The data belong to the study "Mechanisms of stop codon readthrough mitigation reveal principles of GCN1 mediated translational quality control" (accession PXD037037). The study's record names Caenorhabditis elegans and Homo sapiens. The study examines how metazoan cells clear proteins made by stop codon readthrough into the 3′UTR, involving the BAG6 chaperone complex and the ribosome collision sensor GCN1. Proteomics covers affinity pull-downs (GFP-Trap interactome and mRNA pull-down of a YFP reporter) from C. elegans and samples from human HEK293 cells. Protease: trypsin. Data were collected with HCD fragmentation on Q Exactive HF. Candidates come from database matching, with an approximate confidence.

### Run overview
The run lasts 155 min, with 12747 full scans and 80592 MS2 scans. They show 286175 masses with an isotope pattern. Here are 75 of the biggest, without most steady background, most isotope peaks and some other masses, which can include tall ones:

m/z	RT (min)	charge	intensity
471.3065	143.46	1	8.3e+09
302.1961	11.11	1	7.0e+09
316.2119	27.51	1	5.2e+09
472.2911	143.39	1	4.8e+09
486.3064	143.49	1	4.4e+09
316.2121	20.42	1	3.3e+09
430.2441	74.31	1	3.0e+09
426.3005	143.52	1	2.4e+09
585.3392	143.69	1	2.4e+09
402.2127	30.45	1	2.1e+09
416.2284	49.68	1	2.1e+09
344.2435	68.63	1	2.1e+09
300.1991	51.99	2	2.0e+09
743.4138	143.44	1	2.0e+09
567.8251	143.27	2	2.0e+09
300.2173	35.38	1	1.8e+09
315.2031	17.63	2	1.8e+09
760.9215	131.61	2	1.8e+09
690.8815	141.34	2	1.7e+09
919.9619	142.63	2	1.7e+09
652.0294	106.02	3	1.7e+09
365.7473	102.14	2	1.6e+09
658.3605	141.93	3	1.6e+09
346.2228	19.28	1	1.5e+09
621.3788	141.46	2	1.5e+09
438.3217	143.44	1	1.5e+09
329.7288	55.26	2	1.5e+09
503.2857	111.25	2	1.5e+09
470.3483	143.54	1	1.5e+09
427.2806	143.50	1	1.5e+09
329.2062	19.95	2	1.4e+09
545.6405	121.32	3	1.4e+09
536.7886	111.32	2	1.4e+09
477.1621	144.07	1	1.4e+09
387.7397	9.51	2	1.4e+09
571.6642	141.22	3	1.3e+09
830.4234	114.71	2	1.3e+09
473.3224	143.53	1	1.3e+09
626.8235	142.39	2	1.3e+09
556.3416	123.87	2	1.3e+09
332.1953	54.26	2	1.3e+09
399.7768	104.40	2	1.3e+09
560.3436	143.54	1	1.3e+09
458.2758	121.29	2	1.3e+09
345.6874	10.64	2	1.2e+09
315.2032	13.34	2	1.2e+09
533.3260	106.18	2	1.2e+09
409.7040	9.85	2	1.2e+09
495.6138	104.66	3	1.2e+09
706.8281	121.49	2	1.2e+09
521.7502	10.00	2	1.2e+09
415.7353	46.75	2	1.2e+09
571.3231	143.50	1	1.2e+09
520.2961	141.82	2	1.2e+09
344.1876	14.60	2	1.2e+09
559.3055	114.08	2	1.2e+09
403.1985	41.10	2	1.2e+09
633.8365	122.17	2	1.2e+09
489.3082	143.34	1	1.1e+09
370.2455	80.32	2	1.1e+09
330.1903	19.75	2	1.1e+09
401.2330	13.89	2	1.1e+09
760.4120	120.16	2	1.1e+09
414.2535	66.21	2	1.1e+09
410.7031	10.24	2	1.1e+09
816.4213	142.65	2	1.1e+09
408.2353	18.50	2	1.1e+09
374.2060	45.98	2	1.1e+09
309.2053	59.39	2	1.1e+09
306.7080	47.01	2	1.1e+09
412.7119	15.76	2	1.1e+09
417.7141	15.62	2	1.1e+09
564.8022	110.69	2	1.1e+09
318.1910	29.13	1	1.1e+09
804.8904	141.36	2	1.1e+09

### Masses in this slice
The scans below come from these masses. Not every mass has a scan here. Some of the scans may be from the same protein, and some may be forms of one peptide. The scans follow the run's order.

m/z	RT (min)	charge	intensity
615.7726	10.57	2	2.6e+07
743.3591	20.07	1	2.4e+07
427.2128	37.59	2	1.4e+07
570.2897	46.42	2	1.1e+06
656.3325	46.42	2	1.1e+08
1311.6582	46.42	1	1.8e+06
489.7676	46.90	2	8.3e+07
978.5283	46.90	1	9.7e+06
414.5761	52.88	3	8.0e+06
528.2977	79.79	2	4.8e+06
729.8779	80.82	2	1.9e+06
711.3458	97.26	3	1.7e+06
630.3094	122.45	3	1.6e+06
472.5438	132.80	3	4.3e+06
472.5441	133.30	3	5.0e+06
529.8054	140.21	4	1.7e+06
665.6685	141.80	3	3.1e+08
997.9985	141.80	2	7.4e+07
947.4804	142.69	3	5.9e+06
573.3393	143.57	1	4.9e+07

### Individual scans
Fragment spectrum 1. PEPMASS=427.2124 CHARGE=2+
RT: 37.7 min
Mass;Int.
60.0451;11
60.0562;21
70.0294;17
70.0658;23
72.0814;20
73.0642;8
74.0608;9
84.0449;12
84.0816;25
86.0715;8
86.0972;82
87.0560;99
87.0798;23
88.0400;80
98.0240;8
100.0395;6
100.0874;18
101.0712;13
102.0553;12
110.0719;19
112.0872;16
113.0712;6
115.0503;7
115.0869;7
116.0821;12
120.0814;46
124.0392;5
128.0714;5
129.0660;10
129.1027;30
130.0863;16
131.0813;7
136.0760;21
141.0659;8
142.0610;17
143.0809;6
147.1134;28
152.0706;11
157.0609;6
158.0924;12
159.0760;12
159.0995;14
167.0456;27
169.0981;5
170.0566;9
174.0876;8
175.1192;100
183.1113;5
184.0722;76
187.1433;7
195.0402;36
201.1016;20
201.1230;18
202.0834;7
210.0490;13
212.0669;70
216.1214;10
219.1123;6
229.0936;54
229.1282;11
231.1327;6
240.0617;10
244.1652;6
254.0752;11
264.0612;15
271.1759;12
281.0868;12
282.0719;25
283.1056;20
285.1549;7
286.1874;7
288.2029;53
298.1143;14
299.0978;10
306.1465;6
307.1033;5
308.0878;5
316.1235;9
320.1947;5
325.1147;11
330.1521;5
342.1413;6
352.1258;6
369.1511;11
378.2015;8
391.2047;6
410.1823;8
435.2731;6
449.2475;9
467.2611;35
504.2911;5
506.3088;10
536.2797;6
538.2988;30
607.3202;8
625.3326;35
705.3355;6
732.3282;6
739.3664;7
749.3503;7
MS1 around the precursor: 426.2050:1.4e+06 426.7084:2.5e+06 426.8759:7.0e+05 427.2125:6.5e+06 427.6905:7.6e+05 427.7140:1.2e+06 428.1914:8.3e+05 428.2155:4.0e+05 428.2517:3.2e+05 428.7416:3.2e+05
What each peak is:
ion	m/z
y1 +R	175.1192
y2 +L	288.2029
y4 +SY	538.2988
b2 +SN	202.0834
b3 +N	316.1235
y1-NH3	158.0924
y2-NH3	271.1759
b2-H2O	184.0722
b3-H2O	298.1143
b3-NH3	299.0978
a1	60.0451
a2	174.0876
immonium L/I	86.0972
immonium N	87.0560
immonium R-NH3	112.0872
immonium Y	136.0760
Proposed peptide: SNNSYLR - very low
Source protein: DNA annealing helicase and endonuclease ZRANB3 (ZRANB3, Q5FWF4, Homo sapiens), if the peptide is right

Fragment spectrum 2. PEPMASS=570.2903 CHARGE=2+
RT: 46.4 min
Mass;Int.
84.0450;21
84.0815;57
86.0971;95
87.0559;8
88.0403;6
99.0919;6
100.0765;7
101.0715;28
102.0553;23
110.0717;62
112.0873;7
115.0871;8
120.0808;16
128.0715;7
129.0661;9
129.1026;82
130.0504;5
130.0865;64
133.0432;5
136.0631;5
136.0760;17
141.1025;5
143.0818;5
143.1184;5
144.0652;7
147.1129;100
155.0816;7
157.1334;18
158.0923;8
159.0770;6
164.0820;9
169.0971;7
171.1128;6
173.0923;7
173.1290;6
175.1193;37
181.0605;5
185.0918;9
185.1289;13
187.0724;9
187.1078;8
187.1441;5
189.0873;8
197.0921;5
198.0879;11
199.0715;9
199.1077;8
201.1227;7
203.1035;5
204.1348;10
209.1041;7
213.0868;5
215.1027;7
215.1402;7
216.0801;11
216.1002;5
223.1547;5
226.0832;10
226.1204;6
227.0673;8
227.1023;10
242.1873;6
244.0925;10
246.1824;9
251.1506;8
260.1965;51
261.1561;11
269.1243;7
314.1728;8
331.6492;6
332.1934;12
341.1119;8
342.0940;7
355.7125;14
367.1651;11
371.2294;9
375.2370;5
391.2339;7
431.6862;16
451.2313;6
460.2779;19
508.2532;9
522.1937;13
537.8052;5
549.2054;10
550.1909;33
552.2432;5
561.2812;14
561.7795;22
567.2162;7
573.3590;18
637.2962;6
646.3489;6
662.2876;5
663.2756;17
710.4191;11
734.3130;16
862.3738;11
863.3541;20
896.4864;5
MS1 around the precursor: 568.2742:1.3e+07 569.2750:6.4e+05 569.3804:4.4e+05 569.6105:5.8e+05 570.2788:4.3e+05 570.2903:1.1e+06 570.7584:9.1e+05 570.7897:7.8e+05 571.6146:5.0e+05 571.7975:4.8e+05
What each peak is:
ion	m/z
y1 +K	147.1129
y2 +L	260.1965
y4 +AE	460.2779
y5 +L	573.3590
y6 +H	710.4191
y6(2+)	355.7125
y7(2+) +A	391.2339
y8 +D	896.4864
b2 +QD	244.0925
b5 +DAH	567.2162
y1-H2O	129.1026
y1-NH3	130.0865
y2-H2O	242.1873
y3-H2O	371.2294
b2-H2O	226.0832
b2-NH3	227.0673
b3-H2O	341.1119
b3-NH3	342.0940
b5-H2O	549.2054
b5-NH3	550.1909
b6-H2O	662.2876
b6-NH3	663.2756
b6-H2O(2+)	331.6492
b7-NH3	734.3130
b7-H2O(2+)	367.1651
b8-H2O	862.3738
b8-NH3	863.3541
b8-H2O(2+)	431.6862
a1	101.0715
a2	216.1002
precursor-H2O(2+)	561.2812
precursor-NH3(2+)	561.7795
internal LA-CO	157.1334
internal DA-CO	159.0770
internal LA	185.1289
internal DA	187.0724
internal AH	209.1041
internal HL-CO	223.1547
internal HL	251.1506
internal LAE	314.1728
internal HLAE	451.2313
immonium E-H2O	84.0450
immonium K-NH3	84.0815
immonium L/I	86.0971
immonium D	88.0403
immonium E	102.0553
immonium H	110.0717
Proposed peptide: QDDAHLAELK - high
Source protein: Small ribosomal subunit protein uS19 (rps-15, Q9XVP0)

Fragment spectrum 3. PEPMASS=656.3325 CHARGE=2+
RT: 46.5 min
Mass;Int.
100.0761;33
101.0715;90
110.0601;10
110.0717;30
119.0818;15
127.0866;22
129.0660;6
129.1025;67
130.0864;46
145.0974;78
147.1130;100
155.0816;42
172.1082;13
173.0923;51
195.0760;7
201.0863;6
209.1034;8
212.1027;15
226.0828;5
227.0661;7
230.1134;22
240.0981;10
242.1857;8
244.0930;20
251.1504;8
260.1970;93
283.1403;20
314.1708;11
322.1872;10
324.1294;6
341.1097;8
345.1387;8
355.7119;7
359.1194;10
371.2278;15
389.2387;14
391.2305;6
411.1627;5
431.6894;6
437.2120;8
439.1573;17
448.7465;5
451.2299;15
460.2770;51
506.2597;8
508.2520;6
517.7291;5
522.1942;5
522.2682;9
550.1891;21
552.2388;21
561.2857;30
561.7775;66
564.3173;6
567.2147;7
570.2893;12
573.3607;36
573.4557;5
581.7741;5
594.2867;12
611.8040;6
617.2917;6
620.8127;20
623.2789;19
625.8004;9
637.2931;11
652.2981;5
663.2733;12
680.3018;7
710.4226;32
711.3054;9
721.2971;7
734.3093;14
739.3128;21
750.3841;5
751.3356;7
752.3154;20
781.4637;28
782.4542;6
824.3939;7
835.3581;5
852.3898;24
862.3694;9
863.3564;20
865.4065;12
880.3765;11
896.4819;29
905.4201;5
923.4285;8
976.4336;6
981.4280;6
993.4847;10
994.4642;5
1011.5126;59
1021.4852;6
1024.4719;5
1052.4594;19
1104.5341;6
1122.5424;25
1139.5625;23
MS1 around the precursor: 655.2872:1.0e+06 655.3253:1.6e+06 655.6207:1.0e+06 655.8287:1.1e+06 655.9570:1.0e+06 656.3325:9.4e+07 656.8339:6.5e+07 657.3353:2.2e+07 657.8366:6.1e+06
Compared with scan 2, this peptide measures about 172.08 Da heavier. The two peak together, so the shorter may have broken off the longer in the ion source. Recurring here: that scan's y1, y2, y4, y5, y6, y6(2+), y7(2+) and y8. Shifted by that mass: that scan's b5 to 739.3128 (b7 here).
What each peak is:
ion	m/z
y1 +K	147.1130
y2 +L	260.1970
y3 +E	389.2387
y4 +A	460.2770
y5 +L	573.3607
y6 +H	710.4226
y6(2+)	355.7119
y7 +A	781.4637
y7(2+)	391.2305
y8 +D	896.4819
y8(2+)	448.7465
y9 +D	1011.5126
y9(2+)	506.2597
y10 +Q	1139.5625
y10(2+)	570.2893
y11(2+) +T	620.8127
b2 +AT	173.0923
b7	739.3128
b8 +L	852.3898
b9 +A	923.4285
b10 +E	1052.4594
y1-H2O	129.1025
y1-NH3	130.0864
y2-H2O	242.1857
y3-H2O	371.2278
y9-H2O	993.4847
y10-NH3	1122.5424
y10-H2O(2+)	561.2857
y10-NH3(2+)	561.7775
y11-H2O(2+)	611.8040
b2-H2O	155.0816
b3-H2O	283.1403
b7-H2O	721.2971
b8-NH3	835.3581
b9-H2O	905.4201
b10-H2O(2+)	517.7291
a2	145.0974
a7	711.3054
a8	824.3939
a10	1024.4719
internal AE	201.0863
internal AH	209.1034
internal TQ-H2O	212.1027
internal TQ	230.1134
internal QD	244.0930
internal HL	251.1504
internal LAE	314.1708
internal AHL	322.1872
internal DAH	324.1294
internal TQD	345.1387
internal QDD	359.1194
internal DAHL	437.2120
internal DDAH	439.1573
internal HLAE	451.2299
immonium Q	101.0715
immonium H	110.0717
Proposed peptide: ATQDDAHLAELK - high
Source protein: Small ribosomal subunit protein uS19 (rps-15, Q9XVP0)

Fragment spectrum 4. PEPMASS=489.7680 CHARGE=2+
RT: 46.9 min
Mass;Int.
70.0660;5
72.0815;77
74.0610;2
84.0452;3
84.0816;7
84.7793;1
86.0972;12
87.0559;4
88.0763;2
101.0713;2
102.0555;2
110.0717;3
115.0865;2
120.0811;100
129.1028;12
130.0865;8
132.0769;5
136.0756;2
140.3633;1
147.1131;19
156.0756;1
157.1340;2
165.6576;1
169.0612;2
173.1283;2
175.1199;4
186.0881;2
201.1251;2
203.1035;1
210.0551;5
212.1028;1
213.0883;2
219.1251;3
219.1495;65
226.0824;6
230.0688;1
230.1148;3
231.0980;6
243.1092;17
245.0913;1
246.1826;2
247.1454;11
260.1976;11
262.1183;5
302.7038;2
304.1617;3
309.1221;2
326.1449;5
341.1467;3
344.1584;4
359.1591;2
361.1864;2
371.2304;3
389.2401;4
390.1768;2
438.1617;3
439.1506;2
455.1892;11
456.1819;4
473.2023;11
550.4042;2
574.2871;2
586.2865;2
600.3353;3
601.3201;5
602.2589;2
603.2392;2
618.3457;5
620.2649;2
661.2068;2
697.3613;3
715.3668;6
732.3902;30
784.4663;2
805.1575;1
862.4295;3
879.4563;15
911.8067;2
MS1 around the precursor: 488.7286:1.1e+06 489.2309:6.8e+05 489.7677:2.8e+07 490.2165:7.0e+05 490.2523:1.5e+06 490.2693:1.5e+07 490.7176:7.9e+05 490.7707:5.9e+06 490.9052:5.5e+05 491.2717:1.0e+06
What each peak is:
ion	m/z
y1 +K	147.1131
y2 +I	260.1976
y3 +E	389.2401
y5 +QT	618.3457
y6 +N	732.3902
y7 +F	879.4563
b2 +VF	247.1454
b3 +N	361.1864
y1-H2O	129.1028
y1-NH3	130.0865
y3-H2O	371.2304
y5-H2O	600.3353
y5-NH3	601.3201
y6-NH3	715.3668
y7-NH3	862.4295
b3-NH3	344.1584
a2	219.1495
internal TE-CO	203.1035
internal QT-H2O	212.1028
internal TE-H2O	213.0883
internal QT	230.1148
internal TE	231.0980
internal NQ	243.1092
internal FN	262.1183
internal QTE-H2O	341.1467
internal QTE	359.1591
internal FNQ	390.1768
internal NQTE	473.2023
immonium V	72.0815
immonium T	74.0610
immonium E-H2O	84.0452
immonium K-NH3	84.0816
immonium L/I	86.0972
immonium N	87.0559
immonium Q	101.0713
immonium E	102.0555
immonium F	120.0811
Proposed peptide: VFNQTEIK - high
Source protein: Small ribosomal subunit protein uS19 (rps-15, Q9XVP0)

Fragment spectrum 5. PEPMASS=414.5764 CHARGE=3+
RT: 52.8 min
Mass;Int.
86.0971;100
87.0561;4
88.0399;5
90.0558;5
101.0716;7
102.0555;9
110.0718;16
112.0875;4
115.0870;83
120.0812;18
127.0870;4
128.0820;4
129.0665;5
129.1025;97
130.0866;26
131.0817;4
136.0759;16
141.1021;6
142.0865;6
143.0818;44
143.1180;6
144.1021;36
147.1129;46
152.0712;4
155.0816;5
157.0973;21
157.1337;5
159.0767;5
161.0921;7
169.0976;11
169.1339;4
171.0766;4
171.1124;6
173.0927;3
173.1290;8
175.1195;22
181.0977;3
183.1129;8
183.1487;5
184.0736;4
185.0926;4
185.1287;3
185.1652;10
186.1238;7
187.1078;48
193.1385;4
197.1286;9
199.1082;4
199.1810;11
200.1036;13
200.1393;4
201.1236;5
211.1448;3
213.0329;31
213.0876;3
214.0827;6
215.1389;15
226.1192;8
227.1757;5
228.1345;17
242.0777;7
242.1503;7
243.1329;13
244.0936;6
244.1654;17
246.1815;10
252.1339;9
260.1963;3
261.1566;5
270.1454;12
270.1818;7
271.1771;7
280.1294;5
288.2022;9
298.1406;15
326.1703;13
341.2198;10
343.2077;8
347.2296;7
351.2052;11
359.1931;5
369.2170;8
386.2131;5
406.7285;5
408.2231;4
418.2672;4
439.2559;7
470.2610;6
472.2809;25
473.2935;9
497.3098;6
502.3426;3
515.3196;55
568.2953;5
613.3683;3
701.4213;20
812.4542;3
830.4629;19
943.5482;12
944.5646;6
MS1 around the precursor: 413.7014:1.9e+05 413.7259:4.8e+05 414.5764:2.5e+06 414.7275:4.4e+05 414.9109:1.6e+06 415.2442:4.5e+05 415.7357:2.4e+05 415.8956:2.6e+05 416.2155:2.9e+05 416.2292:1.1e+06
What each peak is:
ion	m/z
y1 +K	147.1129
y2 +V	246.1815
y3 +T	347.2296
y4 +A	418.2672
y5 +P	515.3196
y6 +K[Carboxymethyl]	701.4213
y7 +E	830.4629
y8 +L	943.5482
y8(2+)	472.2809
b2 +AA	143.0818
b3 +G	200.1036
y1-H2O	129.1025
y1-NH3	130.0866
y4-NH3(2+)	201.1236
y5-H2O	497.3098
y7-H2O	812.4542
y7-H2O(2+)	406.7285
a2	115.0870
internal AGV	228.1345
internal PAT-H2O	252.1339
internal PAT	270.1454
internal GVL	270.1818
internal AGVL	341.2198
internal PATV	369.2170
immonium L/I	86.0971
immonium E	102.0555
Proposed peptide: AAGVLEK[Carboxymethyl]PATVK - medium
Source protein: Small ribosomal subunit protein uS19 (rps-15, Q9XVP0), if the peptide is right

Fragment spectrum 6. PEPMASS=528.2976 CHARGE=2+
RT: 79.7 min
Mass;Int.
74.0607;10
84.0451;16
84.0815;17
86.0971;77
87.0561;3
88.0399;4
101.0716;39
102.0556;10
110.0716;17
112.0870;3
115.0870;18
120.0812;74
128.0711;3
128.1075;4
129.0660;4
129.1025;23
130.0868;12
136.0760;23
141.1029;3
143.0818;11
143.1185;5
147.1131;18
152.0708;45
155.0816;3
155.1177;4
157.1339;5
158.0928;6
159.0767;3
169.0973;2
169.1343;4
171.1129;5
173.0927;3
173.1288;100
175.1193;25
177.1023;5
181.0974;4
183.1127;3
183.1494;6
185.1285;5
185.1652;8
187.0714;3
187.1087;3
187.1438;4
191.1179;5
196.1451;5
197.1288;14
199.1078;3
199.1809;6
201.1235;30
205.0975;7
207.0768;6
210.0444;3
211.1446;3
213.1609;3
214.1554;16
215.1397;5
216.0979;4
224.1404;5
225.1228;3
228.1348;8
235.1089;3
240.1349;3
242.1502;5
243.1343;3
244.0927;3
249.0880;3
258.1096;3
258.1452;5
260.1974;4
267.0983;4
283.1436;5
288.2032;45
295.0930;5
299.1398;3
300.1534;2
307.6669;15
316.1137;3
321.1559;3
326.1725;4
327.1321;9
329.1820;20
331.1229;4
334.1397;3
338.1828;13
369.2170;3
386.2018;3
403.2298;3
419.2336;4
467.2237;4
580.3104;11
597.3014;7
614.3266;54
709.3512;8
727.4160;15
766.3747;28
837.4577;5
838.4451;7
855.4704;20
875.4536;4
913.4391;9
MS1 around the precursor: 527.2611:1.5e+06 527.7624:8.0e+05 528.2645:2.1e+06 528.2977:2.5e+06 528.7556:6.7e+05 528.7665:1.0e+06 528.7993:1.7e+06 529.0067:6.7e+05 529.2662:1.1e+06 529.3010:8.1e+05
What each peak is:
ion	m/z
y1 +R	175.1193
y2 +L	288.2032
y3 +D	403.2298
y5 +PN	614.3266
y5(2+)	307.6669
y6 +L	727.4160
y7 +Q	855.4704
b2 +TV	201.1235
b3 +Q	329.1820
y1-NH3	158.0928
y3-NH3	386.2018
y5-NH3	597.3014
y7-H2O	837.4577
y7-NH3	838.4451
y7-H2O(2+)	419.2336
b2-H2O	183.1127
a1	74.0607
a2	173.1288
internal LP-CO	183.1494
internal LP	211.1446
internal QL-CO	214.1554
internal VQ	228.1348
internal QL	242.1502
internal PND	327.1321
immonium Q-NH3	84.0451
immonium L/I	86.0971
immonium N	87.0561
immonium D	88.0399
immonium Q	101.0716
immonium R-NH3	112.0870
Proposed peptide: TVQLPNDLR - high
Source protein: Low-density lipoprotein receptor-related protein (lrp-1, Q04833)

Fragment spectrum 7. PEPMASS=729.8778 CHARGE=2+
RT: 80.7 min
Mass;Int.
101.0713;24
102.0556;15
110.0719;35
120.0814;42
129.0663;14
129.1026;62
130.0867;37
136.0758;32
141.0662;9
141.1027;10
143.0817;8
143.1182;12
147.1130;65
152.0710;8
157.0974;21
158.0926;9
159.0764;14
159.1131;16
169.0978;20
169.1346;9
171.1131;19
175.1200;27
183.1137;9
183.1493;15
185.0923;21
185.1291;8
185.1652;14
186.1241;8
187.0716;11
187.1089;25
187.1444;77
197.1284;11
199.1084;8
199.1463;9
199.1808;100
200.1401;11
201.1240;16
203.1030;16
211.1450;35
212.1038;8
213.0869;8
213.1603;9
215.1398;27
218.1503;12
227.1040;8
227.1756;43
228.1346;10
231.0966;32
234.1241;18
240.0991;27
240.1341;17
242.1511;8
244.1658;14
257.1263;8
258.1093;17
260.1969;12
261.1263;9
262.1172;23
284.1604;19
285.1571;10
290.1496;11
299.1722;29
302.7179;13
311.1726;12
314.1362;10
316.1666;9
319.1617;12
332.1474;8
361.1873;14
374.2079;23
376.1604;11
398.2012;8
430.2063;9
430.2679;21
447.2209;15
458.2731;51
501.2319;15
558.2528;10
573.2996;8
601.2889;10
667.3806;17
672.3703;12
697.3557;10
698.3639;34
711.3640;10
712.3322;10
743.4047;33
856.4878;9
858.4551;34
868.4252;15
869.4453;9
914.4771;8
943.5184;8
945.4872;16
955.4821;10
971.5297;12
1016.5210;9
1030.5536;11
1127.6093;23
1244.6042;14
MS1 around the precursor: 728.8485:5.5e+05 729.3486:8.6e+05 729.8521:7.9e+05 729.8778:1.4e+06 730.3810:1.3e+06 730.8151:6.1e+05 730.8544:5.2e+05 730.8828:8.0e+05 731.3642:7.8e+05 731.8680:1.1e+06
What each peak is:
ion	m/z
y1 +R	175.1200
y4 +PVS	458.2731
y5 +D	573.2996
y6 +V	672.3703
y7 +A	743.4047
y8 +I	856.4878
y9 +S	943.5184
y10 +S	1030.5536
y11 +P	1127.6093
b2 +TE	231.0966
b3 +T	332.1474
y1-NH3	158.0926
b2-H2O	213.0869
b3-H2O	314.1362
a2	203.1030
immonium E	102.0556
Proposed peptide: TETPSSIAVDPVSR - high
Source protein: Low-density lipoprotein receptor-related protein (lrp-1, Q04833)

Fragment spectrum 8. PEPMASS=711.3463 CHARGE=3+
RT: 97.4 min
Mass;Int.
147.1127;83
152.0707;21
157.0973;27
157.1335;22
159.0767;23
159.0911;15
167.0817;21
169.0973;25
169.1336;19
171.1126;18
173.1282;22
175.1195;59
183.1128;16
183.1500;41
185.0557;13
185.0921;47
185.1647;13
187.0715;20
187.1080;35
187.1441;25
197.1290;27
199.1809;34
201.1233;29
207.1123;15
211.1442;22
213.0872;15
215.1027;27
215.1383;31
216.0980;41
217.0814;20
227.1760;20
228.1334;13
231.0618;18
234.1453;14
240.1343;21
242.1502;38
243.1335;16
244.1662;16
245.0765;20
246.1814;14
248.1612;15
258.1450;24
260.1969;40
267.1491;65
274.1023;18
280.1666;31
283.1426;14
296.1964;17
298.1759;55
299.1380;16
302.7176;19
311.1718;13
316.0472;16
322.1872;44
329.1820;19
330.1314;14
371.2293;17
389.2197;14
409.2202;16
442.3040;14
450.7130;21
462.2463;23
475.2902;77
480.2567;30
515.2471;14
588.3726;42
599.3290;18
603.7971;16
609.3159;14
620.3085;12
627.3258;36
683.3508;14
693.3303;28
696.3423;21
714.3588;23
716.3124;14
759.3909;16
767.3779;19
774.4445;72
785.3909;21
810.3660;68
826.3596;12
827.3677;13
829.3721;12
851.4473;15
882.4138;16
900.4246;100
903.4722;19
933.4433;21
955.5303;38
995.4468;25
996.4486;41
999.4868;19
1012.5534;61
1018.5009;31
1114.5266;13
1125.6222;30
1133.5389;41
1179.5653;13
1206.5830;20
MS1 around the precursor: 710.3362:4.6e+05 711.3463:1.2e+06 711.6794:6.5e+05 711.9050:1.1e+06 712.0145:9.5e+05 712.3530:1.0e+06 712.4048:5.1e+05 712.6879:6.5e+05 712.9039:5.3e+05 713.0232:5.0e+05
What each peak is:
ion	m/z
y1 +K	147.1127
y2 +I	260.1969
y4 +SQ	475.2902
y5 +I	588.3726
y7 +GE	774.4445
y8 +E	903.4722
y9 +D	1018.5009
y10 +D	1133.5389
b3 +LAH	322.1872
b4 +S	409.2202
b5 +A	480.2567
b6 +F	627.3258
b7 +S	714.3588
b8 +A	785.3909
b9 +D	900.4246
b9(2+)	450.7130
b10 +V	999.4868
b11 +D	1114.5266
b16(2+)	829.3721
y3-NH3	371.2293
b5-H2O	462.2463
b6-H2O	609.3159
b7-H2O	696.3423
b8-H2O	767.3779
b9-H2O	882.4138
a2	157.1335
a6	599.3290
internal SAD	274.1023
internal ISQ-H2O	311.1718
internal ISQ	329.1820
internal DVD	330.1314
Proposed peptide: LAHSAFSADVDDEGEISQIK - high
Source protein: Low-density lipoprotein receptor-related protein (lrp-1, Q04833)

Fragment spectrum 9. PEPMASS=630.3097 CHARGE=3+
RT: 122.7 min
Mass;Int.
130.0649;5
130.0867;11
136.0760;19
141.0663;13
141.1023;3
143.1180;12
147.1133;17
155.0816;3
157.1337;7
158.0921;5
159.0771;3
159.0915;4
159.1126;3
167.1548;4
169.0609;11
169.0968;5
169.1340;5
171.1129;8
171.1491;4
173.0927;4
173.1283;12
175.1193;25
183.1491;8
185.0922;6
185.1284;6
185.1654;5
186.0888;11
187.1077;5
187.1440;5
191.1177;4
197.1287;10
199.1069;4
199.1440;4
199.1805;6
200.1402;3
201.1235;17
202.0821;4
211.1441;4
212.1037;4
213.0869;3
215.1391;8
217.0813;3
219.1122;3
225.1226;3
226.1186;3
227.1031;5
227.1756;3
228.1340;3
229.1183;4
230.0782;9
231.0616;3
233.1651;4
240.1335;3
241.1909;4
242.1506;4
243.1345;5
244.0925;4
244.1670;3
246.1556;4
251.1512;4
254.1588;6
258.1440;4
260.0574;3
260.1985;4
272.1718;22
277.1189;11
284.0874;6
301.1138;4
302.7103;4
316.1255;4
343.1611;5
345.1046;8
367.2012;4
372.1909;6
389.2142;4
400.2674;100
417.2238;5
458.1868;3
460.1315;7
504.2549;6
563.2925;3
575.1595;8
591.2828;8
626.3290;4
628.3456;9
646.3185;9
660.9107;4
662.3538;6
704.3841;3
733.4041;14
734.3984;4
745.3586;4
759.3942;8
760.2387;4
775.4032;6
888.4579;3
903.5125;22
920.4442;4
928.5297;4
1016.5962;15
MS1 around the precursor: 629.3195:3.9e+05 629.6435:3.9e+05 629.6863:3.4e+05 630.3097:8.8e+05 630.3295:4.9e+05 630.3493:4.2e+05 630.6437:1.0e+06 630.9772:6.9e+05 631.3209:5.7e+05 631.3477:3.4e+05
What each peak is:
ion	m/z
y1 +K	147.1133
y3 +PR	400.2674
y5 +FD	662.3538
y6 +A	733.4041
y6(2+)	367.2012
y8 +GI	903.5125
y9 +I	1016.5962
b2 +AN	186.0888
b3 +D	301.1138
b7	760.2387
y1-NH3	130.0867
b2-NH3	169.0609
b3-NH3	284.0874
a2	158.0921
internal GIA	242.1506
internal NDI	343.1611
internal NDD	345.1046
internal DNDI	458.1868
internal NDDD	460.1315
Proposed peptide: ANDDDNDIIGIAFDPRK - high
Source protein: Low-density lipoprotein receptor-related protein (lrp-1, Q04833)

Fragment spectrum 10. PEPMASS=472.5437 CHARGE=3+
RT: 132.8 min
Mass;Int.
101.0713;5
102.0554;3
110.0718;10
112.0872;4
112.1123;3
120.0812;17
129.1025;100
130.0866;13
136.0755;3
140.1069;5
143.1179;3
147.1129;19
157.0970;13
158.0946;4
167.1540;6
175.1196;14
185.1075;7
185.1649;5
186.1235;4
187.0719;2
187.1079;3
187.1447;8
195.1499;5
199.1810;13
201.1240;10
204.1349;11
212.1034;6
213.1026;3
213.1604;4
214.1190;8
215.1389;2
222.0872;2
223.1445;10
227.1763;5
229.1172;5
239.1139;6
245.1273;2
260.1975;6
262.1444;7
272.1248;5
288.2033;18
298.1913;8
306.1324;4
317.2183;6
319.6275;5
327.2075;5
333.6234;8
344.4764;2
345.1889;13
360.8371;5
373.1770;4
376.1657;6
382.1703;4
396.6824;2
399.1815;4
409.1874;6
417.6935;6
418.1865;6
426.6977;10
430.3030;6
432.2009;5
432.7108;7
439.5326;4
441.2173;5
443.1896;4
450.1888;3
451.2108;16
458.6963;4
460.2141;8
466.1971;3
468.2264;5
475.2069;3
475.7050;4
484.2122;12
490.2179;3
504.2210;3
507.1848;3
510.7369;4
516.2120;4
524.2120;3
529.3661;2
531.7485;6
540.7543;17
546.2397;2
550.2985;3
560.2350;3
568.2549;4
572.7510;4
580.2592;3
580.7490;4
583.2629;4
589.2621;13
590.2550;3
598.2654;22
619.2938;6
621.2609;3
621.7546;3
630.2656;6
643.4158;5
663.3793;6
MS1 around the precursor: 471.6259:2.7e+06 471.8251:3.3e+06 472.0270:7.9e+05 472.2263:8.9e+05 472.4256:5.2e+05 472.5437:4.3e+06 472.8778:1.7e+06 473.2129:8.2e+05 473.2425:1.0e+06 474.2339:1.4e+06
What each peak is:
ion	m/z
y1 +R	175.1196
y3 +M[Oxidation]S	409.1874
y4 +D	524.2120
y8(2+)	516.2120
y9(2+) +L	572.7510
y9(3+)	382.1703
y10(2+) +D	630.2656
b2 +GV	157.0970
b3 +D	272.1248
y1-NH3	158.0946
y2-NH3	245.1273
y3-CH4SO	345.1889
y4-CH4SO	460.2141
y4-NH3	507.1848
y5-H2O	619.2938
y8-CH4SO(2+)	484.2122
y9-CH4SO(2+)	540.7543
y10-CH4SO(2+)	598.2654
y10-H2O(2+)	621.2609
y10-NH3(2+)	621.7546
a2	129.1025
precursor-CH4SO(3+)	451.2108
immonium Q	101.0713
immonium R-NH3	112.0872
Proposed peptide: GVDLDQLLDM[Oxidation]SR with a calcium ion in place of two protons (+37.947 Da); the site is not settled - very low
Source protein: Small ribosomal subunit protein uS19 (rps-15, Q9XVP0), if the peptide is right

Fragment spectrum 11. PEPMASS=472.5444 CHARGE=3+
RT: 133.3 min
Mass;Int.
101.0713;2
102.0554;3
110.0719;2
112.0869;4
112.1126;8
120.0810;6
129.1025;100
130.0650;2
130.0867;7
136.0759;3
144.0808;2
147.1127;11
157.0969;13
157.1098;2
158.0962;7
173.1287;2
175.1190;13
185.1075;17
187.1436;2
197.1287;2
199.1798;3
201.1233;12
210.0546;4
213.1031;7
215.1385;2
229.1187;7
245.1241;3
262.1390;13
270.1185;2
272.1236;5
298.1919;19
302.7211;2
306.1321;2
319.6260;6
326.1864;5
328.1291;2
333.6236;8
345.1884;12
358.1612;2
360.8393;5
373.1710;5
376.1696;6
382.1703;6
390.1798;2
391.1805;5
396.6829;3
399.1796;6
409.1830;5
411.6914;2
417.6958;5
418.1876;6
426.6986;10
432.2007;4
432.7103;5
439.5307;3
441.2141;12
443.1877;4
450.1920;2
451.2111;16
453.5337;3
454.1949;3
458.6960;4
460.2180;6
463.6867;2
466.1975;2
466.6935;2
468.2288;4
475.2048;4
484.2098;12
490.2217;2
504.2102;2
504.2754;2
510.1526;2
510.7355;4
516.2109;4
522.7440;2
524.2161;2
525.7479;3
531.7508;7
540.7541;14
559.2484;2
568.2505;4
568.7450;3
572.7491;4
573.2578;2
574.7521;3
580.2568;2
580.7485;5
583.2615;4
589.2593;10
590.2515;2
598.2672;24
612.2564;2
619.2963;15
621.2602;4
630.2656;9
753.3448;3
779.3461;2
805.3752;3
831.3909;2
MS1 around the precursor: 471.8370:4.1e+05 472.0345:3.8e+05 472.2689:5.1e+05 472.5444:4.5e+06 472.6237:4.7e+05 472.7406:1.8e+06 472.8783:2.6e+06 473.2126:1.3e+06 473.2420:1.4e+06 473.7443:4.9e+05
What each peak is:
ion	m/z
y1 +R	175.1190
y3 +M[Oxidation]S	409.1830
y4 +D	524.2161
y8(2+)	516.2109
y9(2+) +L	572.7491
y9(3+)	382.1703
y10(2+) +D	630.2656
y11(3+) +V	453.5337
b2 +GV	157.0969
b3 +D	272.1236
y1-H2O	157.1098
y2-NH3	245.1241
y3-CH4SO	345.1884
y4-CH4SO	460.2180
y8-CH4SO(2+)	484.2098
y9-CH4SO(2+)	540.7541
y10-CH4SO(2+)	598.2672
y10-H2O(2+)	621.2602
a2	129.1025
precursor-CH4SO(3+)	451.2111
internal DLD[Cation:Ca]Q	510.1526
immonium Q	101.0713
immonium R-NH3	112.0869
Proposed peptide: GVDLDQLLDM[Oxidation]SR with a calcium ion in place of two protons (+37.947 Da); the site is not settled - very low
Source protein: Small ribosomal subunit protein uS19 (rps-15, Q9XVP0), if the peptide is right

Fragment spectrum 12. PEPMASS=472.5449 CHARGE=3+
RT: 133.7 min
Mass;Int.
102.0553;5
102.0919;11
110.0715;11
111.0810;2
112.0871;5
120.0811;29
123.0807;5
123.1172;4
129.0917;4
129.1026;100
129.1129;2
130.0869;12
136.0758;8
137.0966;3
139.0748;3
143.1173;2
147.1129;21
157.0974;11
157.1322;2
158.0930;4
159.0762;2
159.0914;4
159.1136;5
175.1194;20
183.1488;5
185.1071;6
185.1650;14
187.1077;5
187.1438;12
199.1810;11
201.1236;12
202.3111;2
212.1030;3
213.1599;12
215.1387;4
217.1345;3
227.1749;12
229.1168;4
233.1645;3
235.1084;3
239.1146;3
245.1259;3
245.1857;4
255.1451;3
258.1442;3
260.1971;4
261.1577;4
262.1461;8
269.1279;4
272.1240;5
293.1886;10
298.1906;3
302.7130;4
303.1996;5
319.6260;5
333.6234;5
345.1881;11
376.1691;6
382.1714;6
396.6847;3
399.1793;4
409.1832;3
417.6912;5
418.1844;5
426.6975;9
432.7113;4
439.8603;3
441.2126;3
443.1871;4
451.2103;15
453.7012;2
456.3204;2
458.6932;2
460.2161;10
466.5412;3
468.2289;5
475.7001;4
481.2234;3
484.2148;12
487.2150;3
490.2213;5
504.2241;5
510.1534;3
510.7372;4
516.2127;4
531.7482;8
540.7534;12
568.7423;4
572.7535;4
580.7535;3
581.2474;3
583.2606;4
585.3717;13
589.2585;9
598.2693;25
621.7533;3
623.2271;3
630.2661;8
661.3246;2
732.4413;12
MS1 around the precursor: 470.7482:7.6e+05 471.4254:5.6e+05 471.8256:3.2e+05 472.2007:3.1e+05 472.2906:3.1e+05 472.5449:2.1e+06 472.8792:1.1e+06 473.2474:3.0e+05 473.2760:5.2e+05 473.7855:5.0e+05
What each peak is:
ion	m/z
y1 +R	175.1194
y2 +S	262.1461
y3 +M[Oxidation]	409.1832
y7(2+)	458.6932
y8(2+) +D	516.2127
y9(2+) +L	572.7535
y9(3+)	382.1714
y10(2+) +D	630.2661
b2 +GV	157.0974
b3 +D	272.1240
y1-NH3	158.0930
y2-NH3	245.1259
y3-CH4SO	345.1881
y7-CH4SO(2+)	426.6975
y8-CH4SO(2+)	484.2148
y9-CH4SO(2+)	540.7534
y10-CH4SO(2+)	598.2693
y10-NH3(2+)	621.7533
a2	129.1026
precursor-CH4SO(3+)	451.2103
precursor-H2O(3+)	466.5412
immonium R-NH3	112.0871
immonium R	129.1129
Proposed peptide: GVDLDQLLDM[Oxidation]SR and a calcium ion in place of two protons (+37.947 Da), position not fixed by the fragments - very low
Source protein: Small ribosomal subunit protein uS19 (rps-15, Q9XVP0), if the peptide is right

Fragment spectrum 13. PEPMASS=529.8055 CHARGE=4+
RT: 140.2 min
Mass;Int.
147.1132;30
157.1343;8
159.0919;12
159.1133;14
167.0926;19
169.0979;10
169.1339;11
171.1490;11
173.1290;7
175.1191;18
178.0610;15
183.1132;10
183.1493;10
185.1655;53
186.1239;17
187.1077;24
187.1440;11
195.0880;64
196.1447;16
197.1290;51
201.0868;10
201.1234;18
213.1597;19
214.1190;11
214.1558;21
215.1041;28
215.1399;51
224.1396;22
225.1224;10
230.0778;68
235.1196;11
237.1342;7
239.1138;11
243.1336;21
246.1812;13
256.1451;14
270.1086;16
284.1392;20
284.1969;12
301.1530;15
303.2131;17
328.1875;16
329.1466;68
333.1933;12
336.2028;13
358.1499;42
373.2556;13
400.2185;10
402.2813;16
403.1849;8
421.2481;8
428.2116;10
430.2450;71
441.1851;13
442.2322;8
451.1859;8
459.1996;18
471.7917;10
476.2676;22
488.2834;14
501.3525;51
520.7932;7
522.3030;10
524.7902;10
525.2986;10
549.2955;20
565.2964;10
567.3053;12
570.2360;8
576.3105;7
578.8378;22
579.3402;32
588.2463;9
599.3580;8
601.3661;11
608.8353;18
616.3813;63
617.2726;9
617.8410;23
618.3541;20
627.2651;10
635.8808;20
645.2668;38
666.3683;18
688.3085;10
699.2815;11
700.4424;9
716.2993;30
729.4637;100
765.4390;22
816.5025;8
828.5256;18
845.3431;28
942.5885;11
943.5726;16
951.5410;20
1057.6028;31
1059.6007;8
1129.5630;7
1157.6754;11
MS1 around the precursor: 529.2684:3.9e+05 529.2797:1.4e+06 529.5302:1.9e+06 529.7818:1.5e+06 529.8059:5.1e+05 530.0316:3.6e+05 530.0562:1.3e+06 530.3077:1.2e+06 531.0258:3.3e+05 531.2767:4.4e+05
What each peak is:
ion	m/z
y1 +K	147.1132
y2 +W	333.1933
y3 +P	430.2450
y4 +H	567.3053
y5 +V	666.3683
y6 +V	765.4390
y8 +SV	951.5410
y8(2+)	476.2676
y4-H2O	549.2955
b2-H2O	224.1396
b2-NH3	225.1224
b9-H2O(2+)	524.7902
b11-H2O(2+)	617.8410
a2	214.1558
precursor-H2O(4+)	525.2986
immonium W	159.0919
Proposed peptide: QLITELRDPVSVVVHPWK - fairly high
Source protein: Low-density lipoprotein receptor-related protein (lrp-1, Q04833)
Further peaks fit a co-eluting peptide: GHYTEGAELVDNVLDVVRK [z=4] - b2 195.0880, y2 303.2131, b3 358.1499, y3 402.2813, b4 459.1996, y4 501.3525, y5 616.3813, b6 645.2668, b7 716.2993, y6 729.4637, y7 828.5256, b8 845.3431, y9 1057.6028

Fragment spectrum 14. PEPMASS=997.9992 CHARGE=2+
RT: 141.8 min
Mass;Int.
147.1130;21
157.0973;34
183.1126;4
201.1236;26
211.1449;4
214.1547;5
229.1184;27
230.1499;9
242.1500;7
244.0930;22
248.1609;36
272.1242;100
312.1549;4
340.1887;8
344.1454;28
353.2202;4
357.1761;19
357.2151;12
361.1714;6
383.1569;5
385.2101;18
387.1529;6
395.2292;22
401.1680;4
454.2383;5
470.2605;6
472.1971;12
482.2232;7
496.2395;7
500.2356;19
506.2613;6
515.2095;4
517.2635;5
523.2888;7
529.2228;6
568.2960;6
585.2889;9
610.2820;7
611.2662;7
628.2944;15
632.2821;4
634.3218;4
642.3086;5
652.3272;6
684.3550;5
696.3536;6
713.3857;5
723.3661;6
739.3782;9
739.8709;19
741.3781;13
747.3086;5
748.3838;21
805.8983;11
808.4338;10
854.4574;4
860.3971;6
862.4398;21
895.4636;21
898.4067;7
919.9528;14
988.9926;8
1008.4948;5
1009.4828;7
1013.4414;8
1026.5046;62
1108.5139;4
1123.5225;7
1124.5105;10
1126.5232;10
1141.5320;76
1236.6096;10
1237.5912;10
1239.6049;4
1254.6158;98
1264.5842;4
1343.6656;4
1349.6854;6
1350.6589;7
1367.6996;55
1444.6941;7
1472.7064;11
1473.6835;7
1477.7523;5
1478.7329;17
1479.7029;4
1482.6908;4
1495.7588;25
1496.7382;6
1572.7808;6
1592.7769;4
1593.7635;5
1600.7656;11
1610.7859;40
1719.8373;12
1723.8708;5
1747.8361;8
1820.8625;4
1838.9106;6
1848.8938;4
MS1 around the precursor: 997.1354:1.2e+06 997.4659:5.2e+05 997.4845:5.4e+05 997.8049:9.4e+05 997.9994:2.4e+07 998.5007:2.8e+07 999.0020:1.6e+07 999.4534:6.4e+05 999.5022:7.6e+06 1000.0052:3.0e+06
What each peak is:
ion	m/z
y1 +K	147.1130
y2 +T	248.1609
y3 +F	395.2292
y4 +Q	523.2888
y5 +E	652.3272
y6 +R	808.4338
y7 +S	895.4636
y8 +M	1026.5046
y9 +D	1141.5320
y10 +L	1254.6158
y11 +L	1367.6996
y11(2+)	684.3550
y12 +Q	1495.7588
y12(2+)	748.3838
y13 +D	1610.7859
y13(2+)	805.8983
y14 +L	1723.8708
y14(2+)	862.4398
y15 +D	1838.9106
y15(2+)	919.9528
b2 +GV	157.0973
b3 +D	272.1242
b4 +L	385.2101
b5 +D	500.2356
b6 +Q	628.2944
b7 +L	741.3781
b8 +L	854.4574
b12	1343.6656
b13 +E	1472.7064
b14 +Q	1600.7656
b15 +F	1747.8361
b16 +T	1848.8938
y2-H2O	230.1499
y4-NH3	506.2613
y5-H2O	634.3218
y8-H2O	1008.4948
y8-NH3	1009.4828
y9-H2O	1123.5225
y9-NH3	1124.5105
y10-H2O	1236.6096
y10-NH3	1237.5912
y11-H2O	1349.6854
y12-H2O	1477.7523
y12-NH3	1478.7329
y12-H2O(2+)	739.3782
y12-NH3(2+)	739.8709
y13-H2O	1592.7769
y13-NH3	1593.7635
b5-H2O	482.2232
b6-H2O	610.2820
b6-NH3	611.2662
b7-H2O	723.3661
a4	357.2151
a7	713.3857
a14	1572.7808
a15	1719.8373
precursor-H2O(2+)	988.9926
internal DL-CO	201.1236
internal QL-CO	214.1547
internal DL	229.1184
internal QL	242.1500
internal DQ	244.0930
internal DLD	344.1454
internal LDQ	357.1761
internal LDQL	470.2605
Proposed peptide: GVDLDQLLDMSREQFTK - high
Source protein: Small ribosomal subunit protein uS19 (rps-15, Q9XVP0)

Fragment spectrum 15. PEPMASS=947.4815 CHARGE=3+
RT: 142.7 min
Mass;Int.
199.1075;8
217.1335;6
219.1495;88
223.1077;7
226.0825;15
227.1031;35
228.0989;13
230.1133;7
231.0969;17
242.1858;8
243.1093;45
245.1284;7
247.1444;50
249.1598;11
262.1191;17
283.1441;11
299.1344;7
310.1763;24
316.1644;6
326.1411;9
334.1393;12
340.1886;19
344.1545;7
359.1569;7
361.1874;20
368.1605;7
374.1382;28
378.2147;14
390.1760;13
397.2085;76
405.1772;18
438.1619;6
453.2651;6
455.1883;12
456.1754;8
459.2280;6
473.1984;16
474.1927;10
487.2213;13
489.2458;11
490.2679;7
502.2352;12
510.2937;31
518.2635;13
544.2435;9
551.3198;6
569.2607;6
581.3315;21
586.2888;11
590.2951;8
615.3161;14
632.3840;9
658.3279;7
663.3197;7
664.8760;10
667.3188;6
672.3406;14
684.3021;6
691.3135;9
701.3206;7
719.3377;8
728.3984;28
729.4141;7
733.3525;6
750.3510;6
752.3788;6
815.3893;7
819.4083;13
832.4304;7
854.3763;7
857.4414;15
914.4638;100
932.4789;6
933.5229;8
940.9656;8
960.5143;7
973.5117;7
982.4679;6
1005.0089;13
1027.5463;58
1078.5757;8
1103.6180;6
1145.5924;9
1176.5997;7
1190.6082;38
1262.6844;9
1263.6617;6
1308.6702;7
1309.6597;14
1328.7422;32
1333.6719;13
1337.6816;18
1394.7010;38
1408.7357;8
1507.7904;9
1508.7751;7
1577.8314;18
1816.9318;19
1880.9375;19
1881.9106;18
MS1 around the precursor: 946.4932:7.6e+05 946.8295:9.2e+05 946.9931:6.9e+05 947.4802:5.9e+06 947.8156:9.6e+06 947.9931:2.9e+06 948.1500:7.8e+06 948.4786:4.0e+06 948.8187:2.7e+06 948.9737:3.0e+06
What each peak is:
ion	m/z
y2 +YK	310.1763
y3 +S	397.2085
y3(2+)	199.1075
y4 +I	510.2937
y5 +A	581.3315
y6 +F	728.3984
y7 +E	857.4414
y8 +G	914.4638
y9 +L	1027.5463
y10 +Y	1190.6082
y11 +F	1337.6816
y12 +G	1394.7010
y13 +I	1507.7904
y16 +PEM[Oxidation]	1880.9375
y16(2+)	940.9656
y17(2+) +K	1005.0089
y20(2+) +TEI	1176.5997
b2 +VF	247.1444
b3 +N	361.1874
b4 +Q	489.2458
b5 +T	590.2951
b6 +E	719.3377
b7 +I	832.4304
b8 +K	960.5143
b11(2+) +PEM[Oxidation]	667.3188
b13(2+) +IG	752.3788
y14-NH3(2+)	819.4083
b6-H2O	701.3206
b7-NH3	815.3893
b11-H2O(2+)	658.3279
a2	219.1495
internal PE	227.1031
internal QT	230.1133
internal TE	231.0969
internal IK	242.1858
internal NQ	243.1093
internal FN	262.1191
internal GEF	334.1393
internal NQT	344.1545
internal QTE	359.1569
internal GFY	368.1605
internal PEM[Oxidation]	374.1382
internal FNQ	390.1760
internal GEFA	405.1772
internal NQTE	473.1984
internal PEM[Oxidation]I	487.2213
internal KPEM[Oxidation]	502.2352
internal PEM[Oxidation]IG	544.2435
internal PEM[Oxidation]IGF	691.3135
Proposed peptide: VFNQTEIKPEM[Oxidation]IGFYLGEFAISYK - fairly high; or VFNQTEIKP[Oxidation]EMIGFYLGEFAISYK - very low
Source protein: Small ribosomal subunit protein uS19 (rps-15, Q9XVP0)

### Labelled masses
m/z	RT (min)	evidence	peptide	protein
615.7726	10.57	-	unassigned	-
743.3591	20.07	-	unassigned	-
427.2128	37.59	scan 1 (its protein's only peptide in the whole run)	SNNSYLR (only a guess)	ZRANB3, if the peptide is right (rests on one peptide)
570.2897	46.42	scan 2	QDDAHLAELK	rps-15
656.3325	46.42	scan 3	ATQDDAHLAELK	rps-15
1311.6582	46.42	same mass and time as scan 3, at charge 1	ATQDDAHLAELK	rps-15
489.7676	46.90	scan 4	VFNQTEIK	rps-15
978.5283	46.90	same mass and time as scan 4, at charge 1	VFNQTEIK	rps-15
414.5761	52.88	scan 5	AAGVLEK[Carboxymethyl]PATVK (uncertain)	rps-15, if the peptide is right
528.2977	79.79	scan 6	TVQLPNDLR	lrp-1
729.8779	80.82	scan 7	TETPSSIAVDPVSR	lrp-1
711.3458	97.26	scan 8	LAHSAFSADVDDEGEISQIK	lrp-1
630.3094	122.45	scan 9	ANDDDNDIIGIAFDPRK	lrp-1
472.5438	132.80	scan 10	GVDLDQLLDM[Oxidation]SR with a calcium ion in place of two protons (+37.947 Da) (unlocalised) (only a guess)	rps-15, if the peptide is right
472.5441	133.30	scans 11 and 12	GVDLDQLLDM[Oxidation]SR + a calcium ion in place of two protons (+37.947 Da) (site open) (only a guess)	rps-15, if the peptide is right
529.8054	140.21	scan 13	QLITELRDPVSVVVHPWK	lrp-1
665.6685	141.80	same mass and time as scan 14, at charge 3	GVDLDQLLDMSREQFTK	rps-15
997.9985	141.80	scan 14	GVDLDQLLDMSREQFTK	rps-15
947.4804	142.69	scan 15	VFNQTEIKPEM[Oxidation]IGFYLGEFAISYK (site uncertain)	rps-15
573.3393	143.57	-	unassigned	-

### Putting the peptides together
- Scans 2, 3, 4, 14 and 15: 5 peptides of Small ribosomal subunit protein uS19 (rps-15, Q9XVP0). These scans cover residues 2-13, 25-41 and 107-130 of its 151 residues. Scans 5, 10, 11 and 12 may belong here too.
- Scans 6, 7, 8, 9 and 13: 5 peptides of Low-density lipoprotein receptor-related protein (lrp-1, Q04833). These scans cover residues 444-463, 841-858, 2247-2260, 3564-3572 and 4210-4226 of its 4753 residues.